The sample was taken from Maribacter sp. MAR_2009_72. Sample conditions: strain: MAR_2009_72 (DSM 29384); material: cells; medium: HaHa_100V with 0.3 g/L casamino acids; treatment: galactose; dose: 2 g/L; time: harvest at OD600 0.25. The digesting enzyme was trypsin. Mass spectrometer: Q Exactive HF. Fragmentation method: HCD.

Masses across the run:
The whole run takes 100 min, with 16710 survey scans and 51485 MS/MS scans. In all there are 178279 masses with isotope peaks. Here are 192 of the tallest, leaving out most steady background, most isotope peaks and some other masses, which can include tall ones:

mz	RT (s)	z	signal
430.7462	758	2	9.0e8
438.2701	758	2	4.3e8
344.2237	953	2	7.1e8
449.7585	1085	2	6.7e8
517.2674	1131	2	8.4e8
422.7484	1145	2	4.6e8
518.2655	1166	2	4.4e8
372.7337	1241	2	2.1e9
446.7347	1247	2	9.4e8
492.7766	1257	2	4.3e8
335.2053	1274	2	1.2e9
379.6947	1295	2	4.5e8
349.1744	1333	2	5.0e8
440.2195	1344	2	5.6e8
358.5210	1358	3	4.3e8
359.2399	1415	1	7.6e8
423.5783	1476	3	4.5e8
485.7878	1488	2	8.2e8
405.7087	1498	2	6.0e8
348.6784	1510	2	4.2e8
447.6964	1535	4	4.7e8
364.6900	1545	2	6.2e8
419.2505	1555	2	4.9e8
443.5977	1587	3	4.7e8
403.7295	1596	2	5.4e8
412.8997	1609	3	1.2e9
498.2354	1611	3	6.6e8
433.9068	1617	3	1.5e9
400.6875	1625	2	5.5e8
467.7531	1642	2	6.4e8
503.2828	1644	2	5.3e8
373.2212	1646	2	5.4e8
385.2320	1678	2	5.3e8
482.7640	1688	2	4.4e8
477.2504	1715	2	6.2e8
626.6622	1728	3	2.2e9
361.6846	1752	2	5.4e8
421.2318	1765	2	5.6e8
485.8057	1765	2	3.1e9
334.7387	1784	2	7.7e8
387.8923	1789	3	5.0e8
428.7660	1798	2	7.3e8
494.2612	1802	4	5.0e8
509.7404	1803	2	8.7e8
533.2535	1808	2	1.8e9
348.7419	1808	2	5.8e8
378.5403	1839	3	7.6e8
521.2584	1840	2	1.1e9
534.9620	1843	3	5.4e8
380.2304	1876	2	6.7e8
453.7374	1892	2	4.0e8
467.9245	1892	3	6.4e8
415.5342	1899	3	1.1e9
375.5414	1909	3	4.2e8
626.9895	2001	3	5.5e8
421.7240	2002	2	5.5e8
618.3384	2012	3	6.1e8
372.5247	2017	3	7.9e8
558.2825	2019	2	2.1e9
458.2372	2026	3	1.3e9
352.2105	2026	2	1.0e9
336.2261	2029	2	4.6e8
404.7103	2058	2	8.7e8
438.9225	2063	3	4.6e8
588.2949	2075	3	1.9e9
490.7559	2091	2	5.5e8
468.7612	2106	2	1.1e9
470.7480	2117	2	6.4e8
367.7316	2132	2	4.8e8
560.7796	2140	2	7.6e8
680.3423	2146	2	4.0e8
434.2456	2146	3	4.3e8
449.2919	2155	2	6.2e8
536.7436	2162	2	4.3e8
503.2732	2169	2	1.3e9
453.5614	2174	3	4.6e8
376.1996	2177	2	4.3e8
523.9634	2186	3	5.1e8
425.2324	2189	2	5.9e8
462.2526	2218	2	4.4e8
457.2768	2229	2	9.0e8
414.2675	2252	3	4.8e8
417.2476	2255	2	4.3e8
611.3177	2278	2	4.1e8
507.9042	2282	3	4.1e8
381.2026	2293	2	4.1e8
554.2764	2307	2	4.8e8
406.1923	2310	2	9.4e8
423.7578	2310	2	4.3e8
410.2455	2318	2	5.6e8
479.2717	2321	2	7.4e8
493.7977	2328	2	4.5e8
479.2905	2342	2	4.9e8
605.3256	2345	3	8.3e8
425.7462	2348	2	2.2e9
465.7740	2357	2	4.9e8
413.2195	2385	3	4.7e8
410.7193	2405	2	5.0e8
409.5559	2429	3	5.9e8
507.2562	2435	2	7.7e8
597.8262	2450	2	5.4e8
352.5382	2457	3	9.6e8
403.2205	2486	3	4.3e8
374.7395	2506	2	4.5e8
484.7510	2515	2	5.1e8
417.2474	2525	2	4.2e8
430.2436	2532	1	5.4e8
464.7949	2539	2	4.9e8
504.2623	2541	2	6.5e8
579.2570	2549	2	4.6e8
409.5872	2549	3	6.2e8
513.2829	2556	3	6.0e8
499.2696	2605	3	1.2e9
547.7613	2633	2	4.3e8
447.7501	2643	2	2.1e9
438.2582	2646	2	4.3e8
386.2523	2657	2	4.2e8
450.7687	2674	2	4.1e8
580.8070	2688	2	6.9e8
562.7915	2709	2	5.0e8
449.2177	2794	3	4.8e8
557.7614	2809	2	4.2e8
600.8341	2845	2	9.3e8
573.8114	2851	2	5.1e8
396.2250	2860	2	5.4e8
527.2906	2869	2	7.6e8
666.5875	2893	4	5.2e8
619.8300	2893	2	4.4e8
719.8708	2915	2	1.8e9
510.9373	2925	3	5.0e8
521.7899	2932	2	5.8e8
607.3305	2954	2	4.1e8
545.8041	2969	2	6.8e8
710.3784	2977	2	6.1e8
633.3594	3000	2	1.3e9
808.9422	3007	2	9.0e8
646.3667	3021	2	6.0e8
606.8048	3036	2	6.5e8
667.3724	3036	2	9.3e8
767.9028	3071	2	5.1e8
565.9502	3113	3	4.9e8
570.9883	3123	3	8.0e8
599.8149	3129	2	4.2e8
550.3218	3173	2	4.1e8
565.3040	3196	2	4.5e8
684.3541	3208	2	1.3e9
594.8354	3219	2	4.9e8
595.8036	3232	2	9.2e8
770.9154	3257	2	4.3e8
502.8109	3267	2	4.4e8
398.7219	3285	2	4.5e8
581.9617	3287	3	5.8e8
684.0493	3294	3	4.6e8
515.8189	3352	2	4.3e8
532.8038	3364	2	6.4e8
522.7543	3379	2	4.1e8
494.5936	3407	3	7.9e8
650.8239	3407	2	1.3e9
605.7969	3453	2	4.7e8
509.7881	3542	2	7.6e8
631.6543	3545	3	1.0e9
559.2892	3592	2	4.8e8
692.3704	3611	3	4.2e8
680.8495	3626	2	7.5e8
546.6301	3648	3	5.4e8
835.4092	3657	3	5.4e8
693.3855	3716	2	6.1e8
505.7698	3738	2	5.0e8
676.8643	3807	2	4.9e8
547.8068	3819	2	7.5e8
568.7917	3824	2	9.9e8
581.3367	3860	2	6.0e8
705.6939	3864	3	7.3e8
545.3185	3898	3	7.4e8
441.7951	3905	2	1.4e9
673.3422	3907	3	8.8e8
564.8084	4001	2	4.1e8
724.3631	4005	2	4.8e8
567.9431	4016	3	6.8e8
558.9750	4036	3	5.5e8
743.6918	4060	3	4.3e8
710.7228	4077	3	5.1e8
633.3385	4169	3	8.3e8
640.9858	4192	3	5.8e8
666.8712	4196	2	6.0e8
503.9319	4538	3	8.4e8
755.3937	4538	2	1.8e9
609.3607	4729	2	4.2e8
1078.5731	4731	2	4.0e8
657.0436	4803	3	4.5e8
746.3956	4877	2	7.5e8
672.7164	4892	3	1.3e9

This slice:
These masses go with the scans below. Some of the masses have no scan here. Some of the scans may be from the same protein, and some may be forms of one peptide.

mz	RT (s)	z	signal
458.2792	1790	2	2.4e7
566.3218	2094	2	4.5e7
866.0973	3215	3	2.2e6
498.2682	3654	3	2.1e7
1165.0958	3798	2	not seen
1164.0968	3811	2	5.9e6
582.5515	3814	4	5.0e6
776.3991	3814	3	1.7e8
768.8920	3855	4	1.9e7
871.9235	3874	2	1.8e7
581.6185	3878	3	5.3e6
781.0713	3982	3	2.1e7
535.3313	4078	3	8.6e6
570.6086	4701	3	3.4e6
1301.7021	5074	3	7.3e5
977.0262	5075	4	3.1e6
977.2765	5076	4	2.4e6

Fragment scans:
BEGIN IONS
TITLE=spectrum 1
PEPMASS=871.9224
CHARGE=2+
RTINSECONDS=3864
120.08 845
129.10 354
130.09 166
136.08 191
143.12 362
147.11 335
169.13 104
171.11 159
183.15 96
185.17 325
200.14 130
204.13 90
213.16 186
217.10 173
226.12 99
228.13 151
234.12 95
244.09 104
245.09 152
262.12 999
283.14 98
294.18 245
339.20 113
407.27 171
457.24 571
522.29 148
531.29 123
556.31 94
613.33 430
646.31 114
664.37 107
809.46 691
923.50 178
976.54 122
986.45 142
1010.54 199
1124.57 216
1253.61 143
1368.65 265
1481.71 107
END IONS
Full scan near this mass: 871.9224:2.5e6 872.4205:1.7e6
Assignments: {"120.08": "F immonium", "129.10": "y1-H2O", "130.09": "y1-NH3", "136.08": "Y immonium", "147.11": "y1", "200.14": "NL-CO internal", "228.13": "NL internal", "234.12": "a2", "244.09": "EN internal", "245.09": "b2-NH3", "262.12": "b2", "294.18": "y2", "457.24": "y3", "556.31": "y4", "613.33": "y5", "809.46": "y7", "923.50": "y8", "1010.54": "y9", "1124.57": "y10", "1253.61": "y11", "1368.65": "y12", "1481.71": "y13"}
Best match: FNLDENSNPVGVYFK (99%)

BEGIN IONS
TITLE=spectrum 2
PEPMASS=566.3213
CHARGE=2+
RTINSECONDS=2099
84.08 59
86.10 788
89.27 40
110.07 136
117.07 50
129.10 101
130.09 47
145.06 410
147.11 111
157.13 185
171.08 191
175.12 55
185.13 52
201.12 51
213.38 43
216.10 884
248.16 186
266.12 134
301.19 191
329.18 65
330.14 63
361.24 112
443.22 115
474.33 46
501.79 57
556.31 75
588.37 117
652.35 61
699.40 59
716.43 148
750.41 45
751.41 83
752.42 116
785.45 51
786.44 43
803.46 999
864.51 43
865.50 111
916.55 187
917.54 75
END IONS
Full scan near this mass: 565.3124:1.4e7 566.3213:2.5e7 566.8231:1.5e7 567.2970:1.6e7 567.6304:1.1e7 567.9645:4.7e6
Assignments: {"84.08": "K-NH3 immonium", "86.10": "L/I immonium", "117.07": "a2", "129.10": "y1-H2O", "130.09": "y1-NH3", "145.06": "b2", "147.11": "y1", "157.13": "AI-CO internal", "185.13": "AI internal", "201.12": "IS internal", "216.10": "b3", "248.16": "y2", "301.19": "a4", "329.18": "b4", "330.14": "SQN internal", "361.24": "y3", "443.22": "ISQN internal", "474.33": "y4", "588.37": "y5", "699.40": "y6-NH3", "716.43": "y6", "785.45": "y7-H2O", "786.44": "y7-NH3", "803.46": "y7", "916.55": "y8"}
Best match: SGAISQNLLTK (99%)

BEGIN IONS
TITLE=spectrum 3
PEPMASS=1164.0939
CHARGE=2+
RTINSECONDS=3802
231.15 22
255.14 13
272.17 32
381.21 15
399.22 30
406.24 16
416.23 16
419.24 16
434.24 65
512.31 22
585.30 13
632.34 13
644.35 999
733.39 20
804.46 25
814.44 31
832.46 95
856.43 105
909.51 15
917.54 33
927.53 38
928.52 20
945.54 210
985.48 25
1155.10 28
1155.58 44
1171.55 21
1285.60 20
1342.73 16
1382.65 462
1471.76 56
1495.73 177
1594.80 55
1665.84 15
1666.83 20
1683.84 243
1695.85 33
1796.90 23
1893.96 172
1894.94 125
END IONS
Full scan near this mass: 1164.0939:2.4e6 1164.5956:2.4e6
Assignments: {"255.14": "y2-NH3", "272.17": "y2", "399.22": "PTTV internal", "406.24": "a4", "416.23": "b4-H2O", "419.24": "y3", "434.24": "b4", "512.31": "PTTVL internal", "632.34": "b6", "644.35": "y6", "733.39": "b7", "804.46": "a8", "814.44": "b8-H2O", "832.46": "b8", "856.43": "y8", "917.54": "a9", "927.53": "b9-H2O", "928.52": "b9-NH3", "945.54": "b9", "985.48": "y9", "1155.10": "p-H2O(2+)", "1155.58": "p-NH3(2+)", "1171.55": "y10", "1285.60": "y11", "1342.73": "b12", "1382.65": "y12", "1471.76": "b13", "1495.73": "y13", "1594.80": "y14", "1665.84": "b15-H2O", "1666.83": "b15-NH3", "1683.84": "b15", "1695.85": "y15", "1796.90": "y16", "1893.96": "y17"}
Best match: KTGFPTTVLPNWEPDPGAFPR (99%)

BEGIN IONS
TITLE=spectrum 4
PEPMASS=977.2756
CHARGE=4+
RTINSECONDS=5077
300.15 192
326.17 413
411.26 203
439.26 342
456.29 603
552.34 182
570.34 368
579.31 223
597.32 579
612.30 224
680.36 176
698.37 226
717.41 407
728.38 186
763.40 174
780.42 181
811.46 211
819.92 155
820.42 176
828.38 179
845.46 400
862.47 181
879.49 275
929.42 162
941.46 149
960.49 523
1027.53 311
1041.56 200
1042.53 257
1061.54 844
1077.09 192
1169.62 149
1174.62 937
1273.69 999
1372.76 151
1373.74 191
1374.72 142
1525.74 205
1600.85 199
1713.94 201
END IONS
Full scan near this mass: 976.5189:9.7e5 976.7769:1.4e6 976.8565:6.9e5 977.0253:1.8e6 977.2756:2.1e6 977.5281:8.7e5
Assignments: {"300.15": "b3", "326.17": "LPD internal", "439.26": "ILPD internal", "456.29": "y4", "552.34": "PDLIL internal", "570.34": "y5", "579.31": "b6-H2O", "597.32": "b6", "612.30": "PETGNI internal", "680.36": "b7-H2O", "698.37": "b7", "717.41": "y6", "811.46": "b8", "845.46": "y7", "960.49": "y8", "1027.53": "b10", "1061.54": "y9", "1174.62": "y10", "1273.69": "y11", "1372.76": "y12", "1525.74": "b15", "1600.85": "y14", "1713.94": "y15"}
Best match: IADPSITLTDPETGNILPDLILNNVVLTDQFNPLAR selected as M+3 (85%) / other (15%)

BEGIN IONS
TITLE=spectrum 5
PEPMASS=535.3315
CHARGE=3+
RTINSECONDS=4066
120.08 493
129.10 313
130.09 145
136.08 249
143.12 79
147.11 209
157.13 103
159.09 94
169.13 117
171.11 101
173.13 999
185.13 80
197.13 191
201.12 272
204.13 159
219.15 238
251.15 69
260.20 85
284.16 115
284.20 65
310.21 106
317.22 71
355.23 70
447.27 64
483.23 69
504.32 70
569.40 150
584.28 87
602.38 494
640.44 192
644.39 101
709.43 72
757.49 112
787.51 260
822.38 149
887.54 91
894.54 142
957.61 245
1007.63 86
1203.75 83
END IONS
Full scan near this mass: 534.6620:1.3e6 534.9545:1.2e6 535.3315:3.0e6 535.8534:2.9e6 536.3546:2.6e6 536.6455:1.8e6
Assignments: {"129.10": "y1-H2O", "130.09": "y1-NH3", "147.11": "y1", "169.13": "VP-CO internal", "173.13": "a2", "197.13": "VP internal", "201.12": "b2", "204.13": "y2", "251.15": "LH internal", "284.16": "b3-H2O", "310.21": "PVL internal", "317.22": "y3", "447.27": "PVLH internal", "504.32": "y9(2+)", "602.38": "y11(2+)", "644.39": "y6", "757.49": "y7", "894.54": "y8", "1007.63": "y9", "1203.75": "y11"}
Best match: SLTVPVLHIVEVIGK (99%)
Protein: Aspartate racemase (SAMN05192545_1531, A0ABY0UDT6, Maribacter dokdonensis)
Probably co-isolated: IGLFAPLVIK/2 at m/z 535.85, with b2 171.11, y2 260.20, b3 284.20, y5 569.40, y6 640.44, y7 787.51, y9 957.61

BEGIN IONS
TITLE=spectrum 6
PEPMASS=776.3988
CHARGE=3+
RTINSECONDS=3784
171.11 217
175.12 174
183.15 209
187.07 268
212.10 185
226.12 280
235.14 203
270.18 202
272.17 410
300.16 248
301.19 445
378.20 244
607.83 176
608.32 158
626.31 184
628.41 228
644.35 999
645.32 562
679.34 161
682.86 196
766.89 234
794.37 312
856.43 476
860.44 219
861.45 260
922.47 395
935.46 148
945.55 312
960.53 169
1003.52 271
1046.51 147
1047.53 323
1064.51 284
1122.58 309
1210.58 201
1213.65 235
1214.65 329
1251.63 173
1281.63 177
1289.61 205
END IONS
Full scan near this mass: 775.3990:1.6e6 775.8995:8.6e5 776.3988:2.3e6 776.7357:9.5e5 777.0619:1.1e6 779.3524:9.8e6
Same neutral mass as scan 3, in a different charge state and at about the same time. Recurring here: that scan's b9, y2, y6 and y8.
Assignments: {"175.12": "y1", "226.12": "PGA internal", "272.17": "y2", "300.16": "PTT internal", "644.35": "y6", "856.43": "y8", "945.55": "b9"}
Best match: KTGFPTTVLPNWEPDPGAFPR (90%)

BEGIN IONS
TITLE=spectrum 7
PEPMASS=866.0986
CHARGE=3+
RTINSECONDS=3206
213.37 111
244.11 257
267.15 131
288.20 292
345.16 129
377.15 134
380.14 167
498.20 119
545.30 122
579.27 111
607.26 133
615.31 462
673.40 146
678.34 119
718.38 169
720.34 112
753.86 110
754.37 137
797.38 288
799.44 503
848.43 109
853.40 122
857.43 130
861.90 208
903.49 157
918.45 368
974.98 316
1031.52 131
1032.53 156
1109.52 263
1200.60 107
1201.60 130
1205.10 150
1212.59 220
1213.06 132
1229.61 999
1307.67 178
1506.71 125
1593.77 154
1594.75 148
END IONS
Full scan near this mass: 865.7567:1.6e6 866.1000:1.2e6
Assignments: {"244.11": "b2", "288.20": "y2", "345.16": "b3", "545.30": "y4", "615.31": "y10(2+)", "673.40": "y5", "753.86": "y13(2+)", "754.37": "y13(2+) iso1", "797.38": "y14(2+)", "861.90": "y15(2+)", "903.49": "y7", "918.45": "y16(2+)", "974.98": "y17(2+)", "1031.52": "y18(2+)", "1212.59": "y10-NH3", "1229.61": "y10", "1506.71": "y13"}
Best match: WGTSTILIESGGYPNDTEKQEIR selected as M+2 (99%)

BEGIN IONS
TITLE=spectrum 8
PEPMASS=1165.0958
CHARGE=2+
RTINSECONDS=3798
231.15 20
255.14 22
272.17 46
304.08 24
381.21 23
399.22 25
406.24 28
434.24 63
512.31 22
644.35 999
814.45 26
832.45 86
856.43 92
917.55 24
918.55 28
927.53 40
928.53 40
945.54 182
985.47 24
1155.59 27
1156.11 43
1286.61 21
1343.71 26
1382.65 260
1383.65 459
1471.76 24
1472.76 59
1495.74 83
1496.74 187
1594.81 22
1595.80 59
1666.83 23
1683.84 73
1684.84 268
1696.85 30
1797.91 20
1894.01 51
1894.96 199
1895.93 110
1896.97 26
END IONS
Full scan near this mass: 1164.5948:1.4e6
Assignments: {"255.14": "y2-NH3", "272.17": "y2", "434.24": "b4", "644.35": "y6", "814.45": "b8-H2O", "832.45": "b8", "856.43": "y8", "927.53": "b9-H2O", "928.53": "b9-NH3", "945.54": "b9", "985.47": "y9", "1155.59": "p-H2O(2+)", "1156.11": "p-NH3(2+)", "1286.61": "y11", "1343.71": "b12", "1383.65": "y12", "1472.76": "b13", "1496.74": "y13", "1595.80": "y14", "1666.83": "b15-H2O", "1684.84": "b15", "1696.85": "y15", "1797.91": "y16", "1894.96": "y17"}
Best match: KTGFPTTVLPN(deam)WEPDPGAFPR selected as M+1 (65%) / KTGFPTTVLPNWEPDPGAFPR selected as M+2 (20%)
Deamidation and a 13C precursor both add about 1 Da.

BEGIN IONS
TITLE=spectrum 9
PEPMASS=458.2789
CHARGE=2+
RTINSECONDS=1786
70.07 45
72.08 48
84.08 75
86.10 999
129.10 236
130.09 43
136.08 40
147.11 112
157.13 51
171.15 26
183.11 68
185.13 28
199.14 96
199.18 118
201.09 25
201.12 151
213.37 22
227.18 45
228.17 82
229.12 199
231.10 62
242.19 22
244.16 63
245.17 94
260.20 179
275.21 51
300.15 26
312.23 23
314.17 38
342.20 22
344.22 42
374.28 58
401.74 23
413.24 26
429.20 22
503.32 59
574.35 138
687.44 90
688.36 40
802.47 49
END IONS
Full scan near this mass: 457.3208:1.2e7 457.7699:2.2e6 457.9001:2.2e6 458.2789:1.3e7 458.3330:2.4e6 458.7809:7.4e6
Assignments: {"72.08": "V immonium", "84.08": "K-NH3 immonium", "86.10": "L/I immonium", "129.10": "y1-H2O", "130.09": "y1-NH3", "147.11": "y1", "157.13": "LA-CO internal", "185.13": "LA internal", "201.09": "AE internal", "201.12": "a2", "228.17": "VK internal", "229.12": "b2", "275.21": "y2", "300.15": "DLA internal", "314.17": "LAE internal", "342.20": "b3", "344.22": "y6(2+)", "374.28": "y3", "401.74": "y7(2+)", "413.24": "b4", "429.20": "DLAE internal", "503.32": "y4", "574.35": "y5", "687.44": "y6", "802.47": "y7"}
Best match: LDLAEVKK (99%)

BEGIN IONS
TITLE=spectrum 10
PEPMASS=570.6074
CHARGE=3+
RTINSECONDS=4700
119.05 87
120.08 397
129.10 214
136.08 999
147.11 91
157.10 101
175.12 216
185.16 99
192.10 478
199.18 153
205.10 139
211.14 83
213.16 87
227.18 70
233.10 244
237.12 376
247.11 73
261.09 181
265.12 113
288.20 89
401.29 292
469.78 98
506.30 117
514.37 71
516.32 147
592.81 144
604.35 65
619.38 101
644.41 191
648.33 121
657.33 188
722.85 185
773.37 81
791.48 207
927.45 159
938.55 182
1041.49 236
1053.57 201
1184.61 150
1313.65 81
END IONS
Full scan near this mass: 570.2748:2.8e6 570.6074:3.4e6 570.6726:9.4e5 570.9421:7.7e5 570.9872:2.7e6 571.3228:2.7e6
Assignments: {"120.08": "F immonium", "136.08": "Y immonium", "175.12": "y1", "199.18": "IL-CO internal", "205.10": "TM-CO internal", "227.18": "IL internal", "233.10": "TM internal", "237.12": "a2", "247.11": "b2-H2O", "261.09": "ME internal", "265.12": "b2", "288.20": "y2", "401.29": "y3", "469.78": "y7(2+)", "516.32": "y4", "592.81": "y9(2+)", "644.41": "y5", "648.33": "y10-H2O(2+)", "657.33": "y10(2+)", "722.85": "y11(2+)", "773.37": "y12(2+)", "791.48": "y6", "938.55": "y7", "1053.57": "y8", "1184.61": "y9", "1313.65": "y10"}
Best match: YTMEMDFFKDILR selected as M+1 (99%)
Protein: Aspartate racemase (SAMN05192545_1531, A0ABY0UDT6, Maribacter dokdonensis)

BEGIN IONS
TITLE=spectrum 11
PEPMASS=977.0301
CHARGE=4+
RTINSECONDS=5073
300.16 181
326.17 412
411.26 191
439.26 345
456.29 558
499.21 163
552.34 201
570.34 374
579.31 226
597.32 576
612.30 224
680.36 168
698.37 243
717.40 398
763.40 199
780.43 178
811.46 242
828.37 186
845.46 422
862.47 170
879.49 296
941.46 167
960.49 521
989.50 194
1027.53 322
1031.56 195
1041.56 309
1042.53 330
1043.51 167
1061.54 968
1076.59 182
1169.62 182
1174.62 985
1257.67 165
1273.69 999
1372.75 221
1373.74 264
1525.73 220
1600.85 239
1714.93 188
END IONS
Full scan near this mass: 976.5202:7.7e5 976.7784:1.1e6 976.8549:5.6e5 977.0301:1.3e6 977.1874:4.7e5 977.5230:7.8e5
Assignments: {"300.16": "b3", "326.17": "LPD internal", "439.26": "ILPD internal", "456.29": "y4", "499.21": "PETGN internal", "552.34": "PDLIL internal", "570.34": "y5", "579.31": "b6-H2O", "597.32": "b6", "612.30": "PETGNI internal", "680.36": "b7-H2O", "698.37": "b7", "717.40": "y6", "811.46": "b8", "845.46": "y7", "960.49": "y8", "1027.53": "b10", "1061.54": "y9", "1076.59": "y19(2+)", "1174.62": "y10", "1273.69": "y11", "1372.75": "y12", "1525.73": "b15", "1600.85": "y14"}
Best match: IADPSITLTDPETGNILPDLILNNVVLTDQFNPLAR selected as M+2 (90%)

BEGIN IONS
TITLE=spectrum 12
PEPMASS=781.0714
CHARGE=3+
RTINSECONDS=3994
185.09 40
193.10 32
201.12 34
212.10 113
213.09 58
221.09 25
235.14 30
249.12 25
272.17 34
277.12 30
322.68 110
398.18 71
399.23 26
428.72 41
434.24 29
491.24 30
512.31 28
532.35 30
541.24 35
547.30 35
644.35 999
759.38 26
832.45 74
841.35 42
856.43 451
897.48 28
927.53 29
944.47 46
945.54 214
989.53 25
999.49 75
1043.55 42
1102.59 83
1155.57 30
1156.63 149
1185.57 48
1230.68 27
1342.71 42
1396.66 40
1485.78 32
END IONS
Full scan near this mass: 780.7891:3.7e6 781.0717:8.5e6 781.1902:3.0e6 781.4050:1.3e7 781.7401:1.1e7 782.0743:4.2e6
Compared with scan 6, the neutral mass is about 14.02 Da heavier. Shared peaks include that scan's b9, y2, y6 and y8.
Assignments: {"185.09": "PD-CO internal", "201.12": "TV internal", "212.10": "PN internal", "213.09": "PD internal", "272.17": "y2", "322.68": "y6(2+)", "398.18": "PNW internal", "428.72": "y8(2+)", "434.24": "b4", "491.24": "y9-H2O(2+)", "541.24": "PNWE(me) internal", "547.30": "y5", "644.35": "y6", "759.38": "y7", "832.45": "b8", "856.43": "y8", "927.53": "b9-H2O", "945.54": "b9", "999.49": "y9", "1156.63": "b11", "1185.57": "y10", "1342.71": "b12", "1396.66": "y12", "1485.78": "b13"}
Best match: KTGFPTTVLPNWE(me)PDPGAFPR (90%)

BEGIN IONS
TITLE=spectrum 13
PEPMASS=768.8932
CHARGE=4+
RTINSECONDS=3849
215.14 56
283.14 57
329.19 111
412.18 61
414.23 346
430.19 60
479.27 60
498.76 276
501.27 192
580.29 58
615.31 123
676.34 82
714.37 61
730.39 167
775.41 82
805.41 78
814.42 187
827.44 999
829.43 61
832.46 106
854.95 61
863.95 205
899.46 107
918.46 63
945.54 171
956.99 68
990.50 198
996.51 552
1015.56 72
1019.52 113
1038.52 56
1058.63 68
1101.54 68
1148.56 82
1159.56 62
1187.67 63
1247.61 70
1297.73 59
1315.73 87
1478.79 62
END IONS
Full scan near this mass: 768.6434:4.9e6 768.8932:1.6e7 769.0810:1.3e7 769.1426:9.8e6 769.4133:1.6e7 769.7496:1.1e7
Assignments: {"215.14": "IT internal", "283.14": "PAN internal", "412.18": "b4-H2O", "430.19": "b4", "498.76": "y9(2+)", "501.27": "y4", "580.29": "y10(2+)", "615.31": "y5", "714.37": "y6", "805.41": "b14-H2O(2+)", "814.42": "b14(2+)", "854.95": "b15-H2O(2+)", "863.95": "b15(2+)", "899.46": "y8", "956.99": "b16(2+)", "990.50": "y17-H2O(2+)", "996.51": "y9", "1038.52": "b17(2+)", "1159.56": "y10"}
Best match: EGKDPLYDRPITIEVWYPANVNPQEK selected as M+1 (90%)

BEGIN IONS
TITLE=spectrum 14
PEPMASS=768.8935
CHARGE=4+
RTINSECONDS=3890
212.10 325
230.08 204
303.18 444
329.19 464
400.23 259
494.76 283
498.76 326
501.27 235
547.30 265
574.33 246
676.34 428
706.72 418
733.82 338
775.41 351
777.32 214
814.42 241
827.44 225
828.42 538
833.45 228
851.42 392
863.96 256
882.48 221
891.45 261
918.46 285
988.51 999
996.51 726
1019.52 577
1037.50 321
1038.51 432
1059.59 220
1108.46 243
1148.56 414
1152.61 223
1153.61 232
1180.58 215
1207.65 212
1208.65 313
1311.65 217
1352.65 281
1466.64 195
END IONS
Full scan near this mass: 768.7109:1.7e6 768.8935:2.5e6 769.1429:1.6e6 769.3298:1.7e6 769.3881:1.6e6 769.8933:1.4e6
Assignments: {"498.76": "y9(2+)", "814.42": "b14(2+)", "828.42": "y7", "863.96": "b15(2+)", "996.51": "y9"}
Best match: EGKDPLYDRPITIEVWYPANVNPQEK selected as M+1 (60%) / other (40%)

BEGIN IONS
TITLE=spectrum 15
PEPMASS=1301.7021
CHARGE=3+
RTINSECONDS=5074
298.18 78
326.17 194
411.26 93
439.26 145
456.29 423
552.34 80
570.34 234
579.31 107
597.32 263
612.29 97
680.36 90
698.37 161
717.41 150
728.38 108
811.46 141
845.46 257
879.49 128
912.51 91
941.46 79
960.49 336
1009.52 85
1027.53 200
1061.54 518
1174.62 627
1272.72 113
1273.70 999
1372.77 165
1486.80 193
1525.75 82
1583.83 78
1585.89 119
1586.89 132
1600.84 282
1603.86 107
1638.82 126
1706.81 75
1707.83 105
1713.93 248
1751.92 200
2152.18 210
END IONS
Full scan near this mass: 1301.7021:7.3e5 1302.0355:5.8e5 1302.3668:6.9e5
Assignments: {"298.18": "PSI internal", "326.17": "LPD internal", "439.26": "ILPD internal", "456.29": "y4", "552.34": "PDLIL internal", "570.34": "y5", "579.31": "b6-H2O", "597.32": "b6", "680.36": "b7-H2O", "698.37": "b7", "717.41": "y6", "811.46": "b8", "845.46": "y7", "912.51": "b9", "960.49": "y8", "1009.52": "b10-H2O", "1027.53": "b10", "1061.54": "y9", "1174.62": "y10", "1273.70": "y11", "1372.77": "y12", "1486.80": "y13", "1525.75": "b15", "1583.83": "y14-NH3", "1600.84": "y14", "1638.82": "b16", "1713.93": "y15", "1751.92": "b17", "2152.18": "y19"}
Best match: IADPSITLTDPETGNILPDLILNNVVLTDQFNPLAR (99%)

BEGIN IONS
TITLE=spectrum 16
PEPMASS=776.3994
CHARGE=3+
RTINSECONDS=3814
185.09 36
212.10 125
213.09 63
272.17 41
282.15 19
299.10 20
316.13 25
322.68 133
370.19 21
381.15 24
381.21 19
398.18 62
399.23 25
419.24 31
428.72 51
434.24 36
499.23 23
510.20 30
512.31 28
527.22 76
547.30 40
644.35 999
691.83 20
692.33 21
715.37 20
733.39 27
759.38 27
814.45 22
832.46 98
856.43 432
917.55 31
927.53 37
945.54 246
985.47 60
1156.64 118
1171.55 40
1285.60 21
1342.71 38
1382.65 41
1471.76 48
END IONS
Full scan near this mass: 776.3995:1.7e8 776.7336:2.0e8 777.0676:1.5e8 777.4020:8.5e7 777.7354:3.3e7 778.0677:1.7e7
The same precursor as scan 6. Shared peaks include that scan's b9, y2, y6 and y8.
Assignments: {"185.09": "PD-CO internal", "212.10": "PN internal", "213.09": "PD internal", "272.17": "y2", "316.13": "WE internal", "322.68": "y6(2+)", "398.18": "PNW internal", "419.24": "y3", "428.72": "y8(2+)", "434.24": "b4", "512.31": "PTTVL internal", "527.22": "PNWE internal", "547.30": "y5", "644.35": "y6", "691.83": "y12(2+)", "692.33": "y12(2+) iso1", "715.37": "b7-H2O", "733.39": "b7", "759.38": "y7", "814.45": "b8-H2O", "832.46": "b8", "856.43": "y8", "917.55": "a9", "927.53": "b9-H2O", "945.54": "b9", "985.47": "y9", "1156.64": "b11", "1171.55": "y10", "1285.60": "y11", "1342.71": "b12", "1382.65": "y12", "1471.76": "b13"}
Best match: KTGFPTTVLPNWEPDPGAFPR (99%)

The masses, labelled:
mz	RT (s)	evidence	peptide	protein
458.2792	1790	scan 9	LDLAEVKK	-
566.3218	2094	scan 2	SGAISQNLLTK	-
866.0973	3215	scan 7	WGTSTILIESGGYPNDTEKQEIR selected as M+2	-
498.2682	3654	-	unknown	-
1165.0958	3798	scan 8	KTGFPTTVLPN(deam)WEPDPGAFPR selected as M+1 (uncertain)	-
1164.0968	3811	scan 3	KTGFPTTVLPNWEPDPGAFPR	-
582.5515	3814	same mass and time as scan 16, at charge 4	KTGFPTTVLPNWEPDPGAFPR	-
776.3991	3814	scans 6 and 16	KTGFPTTVLPNWEPDPGAFPR	-
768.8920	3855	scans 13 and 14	EGKDPLYDRPITIEVWYPANVNPQEK selected as M+1	-
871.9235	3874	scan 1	FNLDENSNPVGVYFK	-
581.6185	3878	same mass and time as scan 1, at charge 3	FNLDENSNPVGVYFK	-
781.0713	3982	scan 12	KTGFPTTVLPNWE(me)PDPGAFPR	-
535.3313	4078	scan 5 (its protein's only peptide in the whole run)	SLTVPVLHIVEVIGK	Aspartate racemase (A0ABY0UDT6) (rests on one peptide)
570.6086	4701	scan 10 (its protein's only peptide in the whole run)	YTMEMDFFKDILR selected as M+1	Aspartate racemase (A0ABY0UDT6) (rests on one peptide)
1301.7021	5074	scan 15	IADPSITLTDPETGNILPDLILNNVVLTDQFNPLAR	-
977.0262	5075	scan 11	IADPSITLTDPETGNILPDLILNNVVLTDQFNPLAR selected as M+2	-
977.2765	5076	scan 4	IADPSITLTDPETGNILPDLILNNVVLTDQFNPLAR selected as M+3	-

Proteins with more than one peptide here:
- Scans 5 and 10: 2 peptides of Aspartate racemase (SAMN05192545_1531, A0ABY0UDT6, Maribacter dokdonensis). These scans cover residues 96-110 and 127-139 of its 230 residues.